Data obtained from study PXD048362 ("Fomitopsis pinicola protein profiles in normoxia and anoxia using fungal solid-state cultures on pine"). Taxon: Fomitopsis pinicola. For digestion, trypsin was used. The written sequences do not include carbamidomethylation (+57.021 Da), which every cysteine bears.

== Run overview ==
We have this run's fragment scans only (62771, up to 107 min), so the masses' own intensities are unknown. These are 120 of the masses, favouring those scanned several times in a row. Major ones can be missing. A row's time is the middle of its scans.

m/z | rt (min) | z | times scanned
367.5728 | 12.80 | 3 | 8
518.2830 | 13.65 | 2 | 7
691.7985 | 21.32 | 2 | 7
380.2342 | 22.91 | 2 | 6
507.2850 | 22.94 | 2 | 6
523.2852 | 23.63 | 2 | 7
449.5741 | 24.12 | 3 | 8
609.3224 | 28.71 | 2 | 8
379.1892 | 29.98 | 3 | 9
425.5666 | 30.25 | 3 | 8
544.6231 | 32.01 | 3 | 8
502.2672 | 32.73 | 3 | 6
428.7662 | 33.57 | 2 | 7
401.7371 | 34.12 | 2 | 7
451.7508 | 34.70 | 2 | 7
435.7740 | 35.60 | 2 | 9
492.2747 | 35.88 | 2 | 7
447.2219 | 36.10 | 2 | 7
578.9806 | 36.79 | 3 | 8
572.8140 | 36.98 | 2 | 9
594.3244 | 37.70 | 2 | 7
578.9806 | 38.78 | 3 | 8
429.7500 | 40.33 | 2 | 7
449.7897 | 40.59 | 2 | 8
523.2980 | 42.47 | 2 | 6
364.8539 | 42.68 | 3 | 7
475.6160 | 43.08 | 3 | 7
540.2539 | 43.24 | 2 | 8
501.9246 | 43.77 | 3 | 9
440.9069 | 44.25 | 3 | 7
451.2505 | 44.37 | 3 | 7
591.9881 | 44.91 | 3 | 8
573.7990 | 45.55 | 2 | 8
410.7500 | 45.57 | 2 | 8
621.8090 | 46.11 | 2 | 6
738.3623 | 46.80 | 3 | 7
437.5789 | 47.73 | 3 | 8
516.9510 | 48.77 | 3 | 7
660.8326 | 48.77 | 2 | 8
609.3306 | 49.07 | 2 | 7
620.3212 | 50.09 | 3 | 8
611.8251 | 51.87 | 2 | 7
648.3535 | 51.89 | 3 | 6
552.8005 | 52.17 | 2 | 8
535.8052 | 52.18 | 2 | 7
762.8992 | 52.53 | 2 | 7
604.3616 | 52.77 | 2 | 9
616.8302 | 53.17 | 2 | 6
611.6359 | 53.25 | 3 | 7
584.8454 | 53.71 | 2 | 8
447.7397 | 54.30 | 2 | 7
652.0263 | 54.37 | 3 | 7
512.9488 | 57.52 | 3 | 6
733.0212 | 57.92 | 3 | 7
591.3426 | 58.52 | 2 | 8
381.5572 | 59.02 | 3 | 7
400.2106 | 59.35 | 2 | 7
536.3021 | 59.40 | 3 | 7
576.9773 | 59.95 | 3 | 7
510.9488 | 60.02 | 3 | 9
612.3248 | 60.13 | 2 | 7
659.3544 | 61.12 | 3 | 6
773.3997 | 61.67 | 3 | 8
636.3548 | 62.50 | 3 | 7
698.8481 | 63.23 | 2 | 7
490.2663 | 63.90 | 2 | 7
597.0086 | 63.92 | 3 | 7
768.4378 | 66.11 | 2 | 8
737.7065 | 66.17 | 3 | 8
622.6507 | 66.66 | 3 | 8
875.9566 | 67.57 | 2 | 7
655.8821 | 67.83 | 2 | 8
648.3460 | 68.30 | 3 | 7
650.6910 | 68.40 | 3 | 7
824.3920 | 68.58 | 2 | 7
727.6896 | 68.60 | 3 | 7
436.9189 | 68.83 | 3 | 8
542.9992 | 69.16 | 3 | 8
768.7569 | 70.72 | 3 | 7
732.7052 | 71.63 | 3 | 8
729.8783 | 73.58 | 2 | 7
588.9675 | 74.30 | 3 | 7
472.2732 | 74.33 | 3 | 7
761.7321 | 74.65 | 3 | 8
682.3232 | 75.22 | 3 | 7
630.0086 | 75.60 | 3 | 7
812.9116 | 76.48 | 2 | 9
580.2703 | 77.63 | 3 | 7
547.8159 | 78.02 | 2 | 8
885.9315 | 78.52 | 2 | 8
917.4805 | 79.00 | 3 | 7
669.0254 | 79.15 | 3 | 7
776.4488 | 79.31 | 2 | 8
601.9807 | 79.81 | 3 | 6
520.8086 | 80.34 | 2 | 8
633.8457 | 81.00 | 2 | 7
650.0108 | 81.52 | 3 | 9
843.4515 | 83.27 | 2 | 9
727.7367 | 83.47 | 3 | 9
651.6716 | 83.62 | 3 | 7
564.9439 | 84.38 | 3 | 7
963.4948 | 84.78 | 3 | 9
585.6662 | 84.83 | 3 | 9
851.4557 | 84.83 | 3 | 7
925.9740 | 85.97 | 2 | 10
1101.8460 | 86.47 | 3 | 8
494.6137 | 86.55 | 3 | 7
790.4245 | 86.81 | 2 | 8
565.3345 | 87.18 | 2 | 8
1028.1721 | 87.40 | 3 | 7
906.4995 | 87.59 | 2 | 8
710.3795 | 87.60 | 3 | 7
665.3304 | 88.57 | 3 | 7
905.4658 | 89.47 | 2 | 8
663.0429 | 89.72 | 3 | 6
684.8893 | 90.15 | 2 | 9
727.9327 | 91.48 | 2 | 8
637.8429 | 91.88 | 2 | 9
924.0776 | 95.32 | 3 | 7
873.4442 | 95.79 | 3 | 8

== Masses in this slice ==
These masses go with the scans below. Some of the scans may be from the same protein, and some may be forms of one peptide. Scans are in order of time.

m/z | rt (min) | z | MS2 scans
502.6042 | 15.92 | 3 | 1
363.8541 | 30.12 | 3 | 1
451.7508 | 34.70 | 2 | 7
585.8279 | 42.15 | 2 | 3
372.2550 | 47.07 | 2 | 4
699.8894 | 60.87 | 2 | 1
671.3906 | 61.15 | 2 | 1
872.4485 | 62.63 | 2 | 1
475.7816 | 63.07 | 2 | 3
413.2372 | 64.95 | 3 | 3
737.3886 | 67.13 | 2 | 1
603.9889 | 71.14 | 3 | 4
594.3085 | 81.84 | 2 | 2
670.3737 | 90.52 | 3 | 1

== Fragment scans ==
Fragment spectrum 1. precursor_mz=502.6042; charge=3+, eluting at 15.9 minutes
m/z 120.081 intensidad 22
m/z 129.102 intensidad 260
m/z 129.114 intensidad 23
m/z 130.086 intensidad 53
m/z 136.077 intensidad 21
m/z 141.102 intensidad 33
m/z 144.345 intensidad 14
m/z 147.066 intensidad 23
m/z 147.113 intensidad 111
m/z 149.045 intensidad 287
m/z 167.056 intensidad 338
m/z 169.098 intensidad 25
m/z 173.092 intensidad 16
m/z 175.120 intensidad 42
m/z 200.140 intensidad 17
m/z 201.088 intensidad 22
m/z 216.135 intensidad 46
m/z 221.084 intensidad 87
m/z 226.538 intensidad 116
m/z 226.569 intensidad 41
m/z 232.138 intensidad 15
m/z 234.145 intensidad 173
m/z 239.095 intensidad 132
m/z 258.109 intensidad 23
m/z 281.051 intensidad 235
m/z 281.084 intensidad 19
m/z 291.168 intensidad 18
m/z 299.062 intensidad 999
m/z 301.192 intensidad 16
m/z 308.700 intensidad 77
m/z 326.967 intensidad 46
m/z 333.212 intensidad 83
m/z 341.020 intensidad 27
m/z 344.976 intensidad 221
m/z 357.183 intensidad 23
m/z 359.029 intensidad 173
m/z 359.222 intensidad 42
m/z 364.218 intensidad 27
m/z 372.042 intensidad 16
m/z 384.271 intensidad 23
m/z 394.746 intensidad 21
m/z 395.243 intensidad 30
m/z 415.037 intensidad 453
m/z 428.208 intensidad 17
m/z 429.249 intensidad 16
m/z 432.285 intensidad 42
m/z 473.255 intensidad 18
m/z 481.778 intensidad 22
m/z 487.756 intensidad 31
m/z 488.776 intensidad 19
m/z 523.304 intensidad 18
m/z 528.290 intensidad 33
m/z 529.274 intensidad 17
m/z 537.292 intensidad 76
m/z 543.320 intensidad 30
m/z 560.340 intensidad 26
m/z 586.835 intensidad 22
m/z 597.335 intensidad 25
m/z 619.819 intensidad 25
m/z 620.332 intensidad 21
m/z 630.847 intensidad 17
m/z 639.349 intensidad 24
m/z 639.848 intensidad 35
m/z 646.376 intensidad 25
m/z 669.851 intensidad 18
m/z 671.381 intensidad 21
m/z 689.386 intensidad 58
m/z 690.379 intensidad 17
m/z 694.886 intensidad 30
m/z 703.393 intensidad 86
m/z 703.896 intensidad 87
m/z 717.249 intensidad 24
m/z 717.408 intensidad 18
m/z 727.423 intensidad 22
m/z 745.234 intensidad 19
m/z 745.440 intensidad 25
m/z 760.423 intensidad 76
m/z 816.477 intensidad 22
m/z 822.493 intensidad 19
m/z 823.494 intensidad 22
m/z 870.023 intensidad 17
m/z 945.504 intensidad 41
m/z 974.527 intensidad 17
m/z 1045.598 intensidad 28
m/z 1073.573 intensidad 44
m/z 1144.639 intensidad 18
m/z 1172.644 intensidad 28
Assignments: [(147.113, "y1"), (301.192, "y3"), (429.249, "y5"), (597.335, "y7"), (822.493, "y9"), (619.819, "y13 2+"), (169.098, "b2"), (129.102, "y1-H2O"), (130.086, "y1-NH3"), (141.102, "a2")]
Candidate: APVATDEPKPAAGPGK
Posterior probability: 55%
Source protein: U2 small nuclear ribonucleoprotein A' (FOMPIDRAFT_44094, S8E2R8, Fomitopsis schrenkii), if the peptide is right
Probably co-isolated: VKRPYTAEQVVSK (3+), giving y2 234.145, y3 333.212, b3 384.271, y4 432.285, y5 560.340, y6 689.386, b6 745.440, y7 760.423, b7 816.477, b9 1073.573, b10 1172.644

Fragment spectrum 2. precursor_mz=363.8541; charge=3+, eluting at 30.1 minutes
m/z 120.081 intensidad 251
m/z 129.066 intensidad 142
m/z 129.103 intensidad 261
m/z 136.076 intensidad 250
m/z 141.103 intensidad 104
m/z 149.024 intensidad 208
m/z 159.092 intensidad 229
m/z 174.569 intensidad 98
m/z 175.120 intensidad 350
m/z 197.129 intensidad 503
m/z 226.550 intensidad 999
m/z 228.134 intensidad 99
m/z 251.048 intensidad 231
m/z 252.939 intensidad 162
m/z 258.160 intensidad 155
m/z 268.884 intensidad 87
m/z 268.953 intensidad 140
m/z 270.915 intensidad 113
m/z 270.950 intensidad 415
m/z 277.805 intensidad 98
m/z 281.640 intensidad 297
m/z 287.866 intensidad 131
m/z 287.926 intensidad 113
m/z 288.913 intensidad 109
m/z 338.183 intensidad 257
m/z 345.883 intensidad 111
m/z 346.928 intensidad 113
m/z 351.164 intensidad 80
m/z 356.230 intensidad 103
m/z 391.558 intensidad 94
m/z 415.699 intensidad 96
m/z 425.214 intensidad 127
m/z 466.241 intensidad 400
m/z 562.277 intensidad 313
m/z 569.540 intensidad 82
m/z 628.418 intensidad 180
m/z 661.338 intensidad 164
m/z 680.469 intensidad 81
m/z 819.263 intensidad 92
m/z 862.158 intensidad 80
Assignments: [(175.120, "y1"), (338.183, "y2"), (425.214, "y3"), (562.277, "y4"), (281.640, "y4 2+"), (661.338, "y5"), (415.699, "y6-NH3 2+"), (136.076, "immonium Y"), (159.092, "immonium W")]
Candidate: ELWVHSYR
Posterior probability: 50%
Alternatives: EIWVHSYR 50%
Source protein: Vacuolar protein sorting-associated protein 26 (FOMPIDRAFT_151006, S8EFH9, Fomitopsis schrenkii)

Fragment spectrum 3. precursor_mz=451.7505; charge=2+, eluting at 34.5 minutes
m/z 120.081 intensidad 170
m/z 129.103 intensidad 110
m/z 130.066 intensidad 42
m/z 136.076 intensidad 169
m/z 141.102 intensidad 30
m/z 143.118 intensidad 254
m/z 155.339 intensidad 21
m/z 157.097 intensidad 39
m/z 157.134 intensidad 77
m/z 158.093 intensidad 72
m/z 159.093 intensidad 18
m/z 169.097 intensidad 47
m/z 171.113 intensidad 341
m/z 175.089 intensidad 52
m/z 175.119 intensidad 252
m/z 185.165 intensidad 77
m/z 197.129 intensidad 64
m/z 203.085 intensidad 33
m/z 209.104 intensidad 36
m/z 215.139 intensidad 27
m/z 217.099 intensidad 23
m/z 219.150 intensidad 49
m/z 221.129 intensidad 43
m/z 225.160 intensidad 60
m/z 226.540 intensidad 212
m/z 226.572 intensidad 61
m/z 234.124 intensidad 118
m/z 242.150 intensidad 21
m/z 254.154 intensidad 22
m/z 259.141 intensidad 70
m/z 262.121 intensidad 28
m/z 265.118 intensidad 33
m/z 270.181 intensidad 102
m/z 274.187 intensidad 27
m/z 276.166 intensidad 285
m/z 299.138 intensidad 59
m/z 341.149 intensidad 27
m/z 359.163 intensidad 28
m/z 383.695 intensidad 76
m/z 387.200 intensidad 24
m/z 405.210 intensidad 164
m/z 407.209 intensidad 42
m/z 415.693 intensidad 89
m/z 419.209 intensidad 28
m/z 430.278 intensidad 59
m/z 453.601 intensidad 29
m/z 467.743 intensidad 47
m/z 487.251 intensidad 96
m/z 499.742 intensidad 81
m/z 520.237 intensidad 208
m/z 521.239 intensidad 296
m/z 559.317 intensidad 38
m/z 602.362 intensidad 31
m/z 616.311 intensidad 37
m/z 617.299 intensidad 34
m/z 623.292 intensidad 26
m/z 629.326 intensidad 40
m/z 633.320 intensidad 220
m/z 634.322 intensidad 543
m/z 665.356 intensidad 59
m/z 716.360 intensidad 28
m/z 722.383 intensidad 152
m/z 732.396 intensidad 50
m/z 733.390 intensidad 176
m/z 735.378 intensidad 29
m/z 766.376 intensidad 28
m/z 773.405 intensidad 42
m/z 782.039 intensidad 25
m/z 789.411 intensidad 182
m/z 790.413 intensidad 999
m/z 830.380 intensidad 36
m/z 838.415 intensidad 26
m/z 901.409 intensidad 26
Assignments: [(175.119, "y1"), (276.166, "y2"), (405.210, "y3"), (520.237, "y4"), (633.320, "y5"), (732.396, "y6"), (789.411, "y7"), (171.113, "b2"), (270.181, "b3"), (158.093, "y1-NH3"), (259.141, "y2-NH3"), (387.200, "y3-H2O"), (143.118, "a2")]
Candidate: IGVLDETR
Posterior probability: 99%
Source protein: Uncharacterized protein (FOMPIDRAFT_1024265, S8FM76, Fomitopsis schrenkii)

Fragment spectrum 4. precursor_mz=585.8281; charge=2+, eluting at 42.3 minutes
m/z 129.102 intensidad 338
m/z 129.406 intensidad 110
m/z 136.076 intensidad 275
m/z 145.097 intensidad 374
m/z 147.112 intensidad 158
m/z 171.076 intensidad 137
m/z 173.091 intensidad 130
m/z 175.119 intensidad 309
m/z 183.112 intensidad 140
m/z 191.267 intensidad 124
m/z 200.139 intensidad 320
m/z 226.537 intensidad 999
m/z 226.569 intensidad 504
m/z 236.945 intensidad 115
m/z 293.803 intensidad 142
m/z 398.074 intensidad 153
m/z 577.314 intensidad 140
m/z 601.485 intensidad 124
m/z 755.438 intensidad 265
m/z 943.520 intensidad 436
Assignments: -
Candidate: no peptide assigned

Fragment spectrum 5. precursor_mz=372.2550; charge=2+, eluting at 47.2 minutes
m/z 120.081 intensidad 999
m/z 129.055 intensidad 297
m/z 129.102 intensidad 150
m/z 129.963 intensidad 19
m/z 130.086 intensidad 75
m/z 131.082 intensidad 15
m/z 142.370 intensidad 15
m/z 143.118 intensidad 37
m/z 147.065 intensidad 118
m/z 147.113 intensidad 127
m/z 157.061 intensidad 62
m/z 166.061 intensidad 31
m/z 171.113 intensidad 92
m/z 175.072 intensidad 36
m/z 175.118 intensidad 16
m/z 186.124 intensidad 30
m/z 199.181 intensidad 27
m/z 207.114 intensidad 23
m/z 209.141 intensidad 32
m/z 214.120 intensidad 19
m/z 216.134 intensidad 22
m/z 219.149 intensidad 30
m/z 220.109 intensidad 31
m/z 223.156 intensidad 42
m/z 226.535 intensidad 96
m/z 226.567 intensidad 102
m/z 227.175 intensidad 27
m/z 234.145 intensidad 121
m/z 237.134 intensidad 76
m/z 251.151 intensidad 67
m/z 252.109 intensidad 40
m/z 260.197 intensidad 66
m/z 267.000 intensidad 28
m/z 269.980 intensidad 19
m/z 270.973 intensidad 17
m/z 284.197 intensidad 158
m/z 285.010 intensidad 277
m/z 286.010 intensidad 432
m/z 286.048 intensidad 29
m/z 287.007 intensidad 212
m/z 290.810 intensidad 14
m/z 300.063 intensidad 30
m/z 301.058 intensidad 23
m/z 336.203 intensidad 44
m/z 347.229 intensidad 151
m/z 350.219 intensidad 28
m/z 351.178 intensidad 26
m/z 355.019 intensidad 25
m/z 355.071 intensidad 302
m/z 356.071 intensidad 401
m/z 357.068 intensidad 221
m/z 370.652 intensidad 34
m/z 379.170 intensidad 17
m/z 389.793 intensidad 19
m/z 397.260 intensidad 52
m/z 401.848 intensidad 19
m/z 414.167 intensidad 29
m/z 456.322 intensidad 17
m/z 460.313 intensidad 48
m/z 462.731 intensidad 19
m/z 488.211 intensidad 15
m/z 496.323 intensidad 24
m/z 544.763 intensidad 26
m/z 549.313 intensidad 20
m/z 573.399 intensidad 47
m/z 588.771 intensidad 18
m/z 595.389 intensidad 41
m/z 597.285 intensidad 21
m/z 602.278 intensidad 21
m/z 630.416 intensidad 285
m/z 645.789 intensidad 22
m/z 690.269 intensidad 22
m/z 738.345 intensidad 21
Assignments: [(147.113, "y1"), (234.145, "y2"), (347.229, "y3"), (460.313, "y4"), (573.399, "y5"), (630.416, "y6"), (171.113, "b2"), (284.197, "b3"), (129.102, "y1-H2O"), (130.086, "y1-NH3"), (216.134, "y2-H2O"), (143.118, "a2")]
Candidate: IGLILSK
Posterior probability: 99%
Source protein: Uncharacterized protein (FOMPIDRAFT_1024265, S8FM76, Fomitopsis schrenkii)

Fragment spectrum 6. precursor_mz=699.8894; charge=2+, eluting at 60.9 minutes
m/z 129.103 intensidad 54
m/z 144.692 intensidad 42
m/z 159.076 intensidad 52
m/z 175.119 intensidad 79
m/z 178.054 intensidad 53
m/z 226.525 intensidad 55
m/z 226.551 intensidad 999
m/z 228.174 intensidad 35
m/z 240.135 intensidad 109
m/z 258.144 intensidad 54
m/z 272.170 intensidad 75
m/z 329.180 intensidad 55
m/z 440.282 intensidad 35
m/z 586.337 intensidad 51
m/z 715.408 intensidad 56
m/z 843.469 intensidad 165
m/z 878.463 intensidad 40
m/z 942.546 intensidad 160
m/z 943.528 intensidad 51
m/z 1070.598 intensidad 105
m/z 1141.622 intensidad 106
Assignments: [(175.119, "y1"), (715.408, "y6"), (843.469, "y7"), (942.546, "y8"), (1070.598, "y9"), (1141.622, "y10"), (159.076, "b2"), (258.144, "b3"), (329.180, "b4"), (240.135, "b3-H2O")]
Candidate: ASVAQVQQILGER
Posterior probability: 99%
Source protein: C-factor (FOMPIDRAFT_60839, S8FMK9, Fomitopsis schrenkii)

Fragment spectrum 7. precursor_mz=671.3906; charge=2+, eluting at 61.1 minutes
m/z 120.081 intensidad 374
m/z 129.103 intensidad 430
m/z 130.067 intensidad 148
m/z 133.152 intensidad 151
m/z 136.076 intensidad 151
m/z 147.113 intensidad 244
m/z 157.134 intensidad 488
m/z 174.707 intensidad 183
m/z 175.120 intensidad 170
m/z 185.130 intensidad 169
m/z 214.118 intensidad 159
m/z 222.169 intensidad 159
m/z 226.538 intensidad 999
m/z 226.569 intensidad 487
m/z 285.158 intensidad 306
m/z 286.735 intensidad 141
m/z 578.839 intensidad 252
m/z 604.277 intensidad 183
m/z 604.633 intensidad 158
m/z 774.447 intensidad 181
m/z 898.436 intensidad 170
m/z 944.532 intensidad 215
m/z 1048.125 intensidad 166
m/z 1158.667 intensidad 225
Assignments: [(147.113, "y1"), (774.447, "y7"), (944.532, "y9"), (185.130, "b2"), (129.103, "y1-H2O"), (157.134, "a2"), (214.118, "int. GGV")]
Candidate: AIGGVVAADNLLTK
Posterior probability: 75%
Source protein: MMS19 nucleotide excision repair protein (FOMPIDRAFT_1142982, S8EEL9, Fomitopsis schrenkii), if the peptide is right

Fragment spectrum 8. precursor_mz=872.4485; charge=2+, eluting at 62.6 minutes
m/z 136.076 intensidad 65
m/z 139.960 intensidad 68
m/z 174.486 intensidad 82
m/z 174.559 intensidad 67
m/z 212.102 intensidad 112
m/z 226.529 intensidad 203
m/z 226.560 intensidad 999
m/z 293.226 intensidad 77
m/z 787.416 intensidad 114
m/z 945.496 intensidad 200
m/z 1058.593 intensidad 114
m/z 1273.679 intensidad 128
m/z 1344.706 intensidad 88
Assignments: [(787.416, "y6"), (945.496, "y8"), (1058.593, "y9"), (1273.679, "y11"), (1344.706, "y12"), (212.102, "b2")]
Candidate: NPSTASQLSALQEEIR
Posterior probability: 90%
Source protein: C-factor (FOMPIDRAFT_60839, S8FMK9, Fomitopsis schrenkii)

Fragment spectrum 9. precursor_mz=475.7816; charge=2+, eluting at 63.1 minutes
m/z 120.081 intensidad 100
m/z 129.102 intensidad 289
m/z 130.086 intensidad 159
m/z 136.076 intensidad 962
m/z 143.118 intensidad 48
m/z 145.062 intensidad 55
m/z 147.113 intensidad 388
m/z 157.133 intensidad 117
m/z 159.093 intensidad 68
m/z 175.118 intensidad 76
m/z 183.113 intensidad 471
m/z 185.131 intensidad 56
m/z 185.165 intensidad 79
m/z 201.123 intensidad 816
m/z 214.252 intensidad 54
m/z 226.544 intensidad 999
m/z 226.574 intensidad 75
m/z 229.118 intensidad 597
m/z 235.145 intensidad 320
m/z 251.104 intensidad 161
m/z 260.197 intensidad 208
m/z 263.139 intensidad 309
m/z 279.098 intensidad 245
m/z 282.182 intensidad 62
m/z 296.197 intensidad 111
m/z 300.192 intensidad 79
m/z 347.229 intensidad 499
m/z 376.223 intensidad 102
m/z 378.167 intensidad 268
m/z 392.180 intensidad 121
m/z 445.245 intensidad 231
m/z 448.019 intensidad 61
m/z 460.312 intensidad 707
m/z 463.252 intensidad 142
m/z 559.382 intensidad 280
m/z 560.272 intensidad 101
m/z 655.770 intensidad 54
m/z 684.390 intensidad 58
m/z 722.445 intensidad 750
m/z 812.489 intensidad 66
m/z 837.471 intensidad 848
Assignments: [(147.113, "y1"), (260.197, "y2"), (347.229, "y3"), (460.312, "y4"), (559.382, "y5"), (722.445, "y6"), (837.471, "y7"), (229.118, "b2"), (392.180, "b3"), (129.102, "y1-H2O"), (130.086, "y1-NH3"), (201.123, "a2"), (235.145, "int. YV-CO"), (251.104, "int. DY-CO"), (263.139, "int. YV"), (279.098, "int. DY"), (282.182, "int. VLS-H2O"), (300.192, "int. VLS"), (376.223, "int. YVL"), (378.167, "int. DYV"), (463.252, "int. YVLS"), (136.076, "immonium Y")]
Candidate: LDYVLSLK
Posterior probability: 99%
Source protein: Uncharacterized protein (FOMPIDRAFT_1024265, S8FM76, Fomitopsis schrenkii)

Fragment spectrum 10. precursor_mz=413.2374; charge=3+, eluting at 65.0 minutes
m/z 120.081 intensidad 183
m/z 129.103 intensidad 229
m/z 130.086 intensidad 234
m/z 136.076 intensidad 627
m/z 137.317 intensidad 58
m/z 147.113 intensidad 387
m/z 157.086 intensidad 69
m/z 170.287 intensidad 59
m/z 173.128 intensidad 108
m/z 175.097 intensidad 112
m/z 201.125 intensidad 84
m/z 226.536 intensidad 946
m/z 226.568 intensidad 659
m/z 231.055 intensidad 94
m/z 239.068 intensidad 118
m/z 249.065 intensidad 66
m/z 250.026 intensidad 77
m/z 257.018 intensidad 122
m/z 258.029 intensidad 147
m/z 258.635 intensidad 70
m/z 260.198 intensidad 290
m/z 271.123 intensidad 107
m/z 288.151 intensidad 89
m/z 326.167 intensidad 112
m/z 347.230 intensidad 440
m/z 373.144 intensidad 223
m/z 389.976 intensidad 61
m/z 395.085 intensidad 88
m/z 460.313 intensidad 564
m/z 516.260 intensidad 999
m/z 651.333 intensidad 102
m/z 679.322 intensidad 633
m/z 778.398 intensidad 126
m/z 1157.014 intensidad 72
Compared with scan 9, this peptide measures about 287.14 Da heavier. Recurring here: that scan's y1, y2, y3 and y4. Moved by the same mass: that scan's b2 to 516.260 (b4 here), b3 to 679.322 (b5 here).
Assignments: [(147.113, "y1"), (260.198, "y2"), (347.230, "y3"), (460.313, "y4"), (288.151, "b2"), (516.260, "b4"), (258.635, "b4 2+"), (679.322, "b5"), (778.398, "b6"), (129.103, "y1-H2O"), (130.086, "y1-NH3"), (271.123, "b2-NH3"), (651.333, "a5"), (173.128, "int. LS-CO"), (201.125, "int. LS"), (136.076, "immonium Y")]
Candidate: MRLDYVLSLK
Posterior probability: 99%
Source protein: Uncharacterized protein (FOMPIDRAFT_1024265, S8FM76, Fomitopsis schrenkii)

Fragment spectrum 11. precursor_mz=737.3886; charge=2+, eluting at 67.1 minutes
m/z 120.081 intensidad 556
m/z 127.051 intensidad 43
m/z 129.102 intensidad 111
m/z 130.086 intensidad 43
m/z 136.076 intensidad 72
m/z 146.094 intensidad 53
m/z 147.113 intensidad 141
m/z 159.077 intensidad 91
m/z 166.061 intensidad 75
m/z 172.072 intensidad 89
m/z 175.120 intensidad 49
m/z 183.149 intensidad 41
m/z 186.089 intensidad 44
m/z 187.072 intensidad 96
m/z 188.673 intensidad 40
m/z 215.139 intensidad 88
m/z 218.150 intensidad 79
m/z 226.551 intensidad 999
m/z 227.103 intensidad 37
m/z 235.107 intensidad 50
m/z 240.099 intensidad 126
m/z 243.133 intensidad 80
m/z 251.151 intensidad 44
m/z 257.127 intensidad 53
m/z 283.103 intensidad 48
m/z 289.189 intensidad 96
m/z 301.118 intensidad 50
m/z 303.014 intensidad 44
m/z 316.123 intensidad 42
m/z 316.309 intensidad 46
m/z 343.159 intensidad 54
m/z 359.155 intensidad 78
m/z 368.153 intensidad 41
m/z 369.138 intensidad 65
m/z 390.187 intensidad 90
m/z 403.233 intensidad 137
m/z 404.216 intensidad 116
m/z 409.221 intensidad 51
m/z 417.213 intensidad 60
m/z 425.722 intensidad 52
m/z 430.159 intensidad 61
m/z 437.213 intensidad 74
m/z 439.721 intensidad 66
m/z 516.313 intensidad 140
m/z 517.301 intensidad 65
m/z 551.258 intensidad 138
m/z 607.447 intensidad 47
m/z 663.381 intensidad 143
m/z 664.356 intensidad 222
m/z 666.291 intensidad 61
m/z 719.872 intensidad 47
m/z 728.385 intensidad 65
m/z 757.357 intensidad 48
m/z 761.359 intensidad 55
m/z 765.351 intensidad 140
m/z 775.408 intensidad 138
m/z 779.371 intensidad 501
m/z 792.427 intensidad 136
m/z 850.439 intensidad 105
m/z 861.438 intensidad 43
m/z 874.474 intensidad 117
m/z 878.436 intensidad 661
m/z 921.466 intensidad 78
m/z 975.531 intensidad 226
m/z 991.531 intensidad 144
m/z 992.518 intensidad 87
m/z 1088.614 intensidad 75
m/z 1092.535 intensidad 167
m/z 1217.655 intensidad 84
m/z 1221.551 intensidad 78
Assignments: [(359.155, "y3"), (775.408, "y6"), (874.474, "y7"), (975.531, "y8"), (1088.614, "y9"), (1217.655, "y10"), (257.127, "b2"), (664.356, "y11-H2O 2+"), (240.099, "b2-NH3"), (368.153, "b3-H2O"), (369.138, "b3-NH3"), (728.385, "precursor-H2O 2+"), (120.081, "immonium F")]
Candidate: QQEITVFRIPEN
Posterior probability: 99%
Source protein: Vacuolar protein sorting-associated protein 26 (FOMPIDRAFT_151006, S8EFH9, Fomitopsis schrenkii)

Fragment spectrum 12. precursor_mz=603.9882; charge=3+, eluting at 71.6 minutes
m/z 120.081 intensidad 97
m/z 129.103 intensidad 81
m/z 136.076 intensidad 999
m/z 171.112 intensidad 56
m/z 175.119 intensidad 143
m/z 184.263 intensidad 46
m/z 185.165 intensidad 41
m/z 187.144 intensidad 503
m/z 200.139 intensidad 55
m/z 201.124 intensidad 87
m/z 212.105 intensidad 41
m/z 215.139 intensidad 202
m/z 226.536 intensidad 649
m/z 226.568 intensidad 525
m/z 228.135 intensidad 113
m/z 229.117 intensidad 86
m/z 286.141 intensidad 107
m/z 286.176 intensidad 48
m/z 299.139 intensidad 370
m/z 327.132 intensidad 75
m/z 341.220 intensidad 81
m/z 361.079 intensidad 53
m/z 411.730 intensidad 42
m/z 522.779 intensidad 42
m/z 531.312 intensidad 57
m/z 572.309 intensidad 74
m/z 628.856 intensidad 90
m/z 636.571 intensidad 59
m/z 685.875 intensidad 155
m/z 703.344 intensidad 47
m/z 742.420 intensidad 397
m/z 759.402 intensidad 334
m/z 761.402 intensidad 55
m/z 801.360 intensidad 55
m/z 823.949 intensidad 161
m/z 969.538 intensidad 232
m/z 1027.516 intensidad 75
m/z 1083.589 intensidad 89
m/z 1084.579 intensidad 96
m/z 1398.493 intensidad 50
Assignments: [(175.119, "y1"), (703.344, "y5"), (522.779, "y8 2+"), (572.309, "y9 2+"), (628.856, "y10 2+"), (685.875, "y11 2+"), (742.420, "y12 2+"), (823.949, "y13 2+"), (327.132, "b2"), (801.360, "y6-NH3"), (1027.516, "y8-NH3"), (299.139, "a2"), (200.139, "int. LN-CO"), (201.124, "int. ID-CO"), (228.135, "int. LN"), (229.117, "int. ID"), (341.220, "int. LNL"), (136.076, "immonium Y")]
Candidate: YYLNLVLIDEENRR
Posterior probability: 99%
Source protein: Vacuolar protein sorting-associated protein 26 (FOMPIDRAFT_151006, S8EFH9, Fomitopsis schrenkii)

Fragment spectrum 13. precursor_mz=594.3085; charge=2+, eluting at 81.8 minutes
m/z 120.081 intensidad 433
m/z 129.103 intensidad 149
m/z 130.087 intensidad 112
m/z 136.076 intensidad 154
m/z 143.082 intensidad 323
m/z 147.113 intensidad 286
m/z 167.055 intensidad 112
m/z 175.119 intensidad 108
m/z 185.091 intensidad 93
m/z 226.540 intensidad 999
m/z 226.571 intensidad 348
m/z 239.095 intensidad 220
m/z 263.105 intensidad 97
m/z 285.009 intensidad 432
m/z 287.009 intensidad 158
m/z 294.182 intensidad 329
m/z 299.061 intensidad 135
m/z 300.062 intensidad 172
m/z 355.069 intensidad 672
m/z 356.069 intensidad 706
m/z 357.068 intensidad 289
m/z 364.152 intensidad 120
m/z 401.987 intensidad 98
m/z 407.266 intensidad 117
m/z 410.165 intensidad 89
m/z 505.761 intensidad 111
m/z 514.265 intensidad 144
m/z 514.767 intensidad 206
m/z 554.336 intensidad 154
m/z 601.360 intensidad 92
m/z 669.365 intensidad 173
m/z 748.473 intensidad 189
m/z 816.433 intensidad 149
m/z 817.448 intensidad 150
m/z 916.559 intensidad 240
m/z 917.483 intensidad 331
Assignments: [(147.113, "y1"), (294.182, "y2"), (407.266, "y3"), (554.336, "y4"), (669.365, "y5"), (816.433, "y6"), (917.483, "y7"), (143.082, "b2"), (129.103, "y1-H2O"), (130.087, "y1-NH3"), (514.265, "y8-H2O 2+"), (514.767, "y8-NH3 2+"), (364.152, "int. TFD"), (120.081, "immonium F")]
Candidate: AAQTFDFLFK
Posterior probability: 99%
Source protein: Vacuolar protein sorting-associated protein 26 (FOMPIDRAFT_151006, S8EFH9, Fomitopsis schrenkii)

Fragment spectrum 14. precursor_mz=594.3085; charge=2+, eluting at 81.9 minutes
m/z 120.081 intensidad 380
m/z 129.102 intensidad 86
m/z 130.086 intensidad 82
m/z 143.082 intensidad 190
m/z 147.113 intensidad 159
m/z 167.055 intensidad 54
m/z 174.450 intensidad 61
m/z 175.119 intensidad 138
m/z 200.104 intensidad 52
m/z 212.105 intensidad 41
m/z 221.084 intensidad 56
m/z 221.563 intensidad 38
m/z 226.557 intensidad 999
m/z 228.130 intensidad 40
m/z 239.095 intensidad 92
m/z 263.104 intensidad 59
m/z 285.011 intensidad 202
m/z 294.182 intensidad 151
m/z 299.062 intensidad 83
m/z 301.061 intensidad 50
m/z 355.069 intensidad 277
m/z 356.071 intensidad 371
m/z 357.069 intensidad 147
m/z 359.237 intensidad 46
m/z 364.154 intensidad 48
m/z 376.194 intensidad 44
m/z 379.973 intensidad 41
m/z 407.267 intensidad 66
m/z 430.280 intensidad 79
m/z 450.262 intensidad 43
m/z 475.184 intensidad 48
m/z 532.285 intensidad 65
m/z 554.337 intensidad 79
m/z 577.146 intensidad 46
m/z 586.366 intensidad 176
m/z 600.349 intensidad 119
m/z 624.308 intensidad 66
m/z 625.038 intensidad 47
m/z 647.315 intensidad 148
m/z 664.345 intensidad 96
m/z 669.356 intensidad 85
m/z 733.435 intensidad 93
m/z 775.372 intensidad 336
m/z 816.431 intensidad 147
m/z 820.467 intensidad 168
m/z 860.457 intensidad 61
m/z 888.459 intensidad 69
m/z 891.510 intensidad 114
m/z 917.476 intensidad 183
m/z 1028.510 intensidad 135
The same precursor as scan 13 and at about the same time. Recurring here: that scan's b2, y1, y2, y3, y4, y5, y6 and y7.
Assignments: [(147.113, "y1"), (294.182, "y2"), (407.267, "y3"), (554.337, "y4"), (669.356, "y5"), (816.431, "y6"), (917.476, "y7"), (143.082, "b2"), (129.102, "y1-H2O"), (130.086, "y1-NH3"), (1028.510, "y8-NH3"), (364.154, "int. TFD"), (120.081, "immonium F")]
Candidate: AAQTFDFLFK
Posterior probability: 99%
Source protein: Vacuolar protein sorting-associated protein 26 (FOMPIDRAFT_151006, S8EFH9, Fomitopsis schrenkii)

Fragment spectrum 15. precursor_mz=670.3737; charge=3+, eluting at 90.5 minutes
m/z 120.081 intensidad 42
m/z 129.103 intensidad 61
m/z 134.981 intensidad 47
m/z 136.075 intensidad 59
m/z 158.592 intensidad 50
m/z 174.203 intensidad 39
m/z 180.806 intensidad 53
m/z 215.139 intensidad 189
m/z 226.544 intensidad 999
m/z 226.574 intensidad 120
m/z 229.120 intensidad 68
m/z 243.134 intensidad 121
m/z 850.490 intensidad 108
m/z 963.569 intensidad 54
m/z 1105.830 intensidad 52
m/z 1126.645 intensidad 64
Assignments: [(850.490, "y7"), (963.569, "y8"), (1126.645, "y9"), (243.134, "b2"), (215.139, "a2"), (136.075, "immonium Y")]
Candidate: IELGEIDLYLSQHPLIR
Posterior probability: 90%
Source protein: Alpha-aminoadipate reductase (DAEQUDRAFT_725352, A0A165R8L2, Daedalea quercina)

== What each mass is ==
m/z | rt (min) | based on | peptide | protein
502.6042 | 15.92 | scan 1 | APVATDEPKPAAGPGK (uncertain) | U2 small nuclear ribonucleoprotein A' (S8E2R8), if the peptide is right
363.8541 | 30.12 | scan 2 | ELWVHSYR (I or L uncertain) | Vacuolar protein sorting-associated protein 26 (S8EFH9)
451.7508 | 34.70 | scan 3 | IGVLDETR | Uncharacterized protein (S8FM76)
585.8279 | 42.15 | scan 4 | unknown | -
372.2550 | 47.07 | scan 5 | IGLILSK | Uncharacterized protein (S8FM76)
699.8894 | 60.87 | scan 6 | ASVAQVQQILGER | C-factor (S8FMK9)
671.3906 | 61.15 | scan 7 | AIGGVVAADNLLTK (uncertain) | MMS19 nucleotide excision repair protein (S8EEL9), if the peptide is right
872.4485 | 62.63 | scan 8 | NPSTASQLSALQEEIR | C-factor (S8FMK9)
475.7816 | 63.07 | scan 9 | LDYVLSLK | Uncharacterized protein (S8FM76)
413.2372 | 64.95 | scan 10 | MRLDYVLSLK | Uncharacterized protein (S8FM76)
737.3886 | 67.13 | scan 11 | QQEITVFRIPEN | Vacuolar protein sorting-associated protein 26 (S8EFH9)
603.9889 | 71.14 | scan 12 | YYLNLVLIDEENRR | Vacuolar protein sorting-associated protein 26 (S8EFH9)
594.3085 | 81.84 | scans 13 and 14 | AAQTFDFLFK | Vacuolar protein sorting-associated protein 26 (S8EFH9)
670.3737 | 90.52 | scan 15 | IELGEIDLYLSQHPLIR | Alpha-aminoadipate reductase (A0A165R8L2)

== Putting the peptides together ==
- Scans 2, 11, 12, 13 and 14: 4 peptides of Vacuolar protein sorting-associated protein 26 (FOMPIDRAFT_151006, S8EFH9, Fomitopsis schrenkii). These scans cover residues 100-109, 145-152, 269-282 and 286-297 of its 297 residues.
- Scans 3, 5, 9 and 10: 4 peptides of Uncharacterized protein (FOMPIDRAFT_1024265, S8FM76, Fomitopsis schrenkii). These scans cover residues 45-51 and 83-100 of its 192 residues.
- Scans 6 and 8: 2 peptides of C-factor (FOMPIDRAFT_60839, S8FMK9, Fomitopsis schrenkii). These scans cover residues 40-55 and 75-87 of its 239 residues.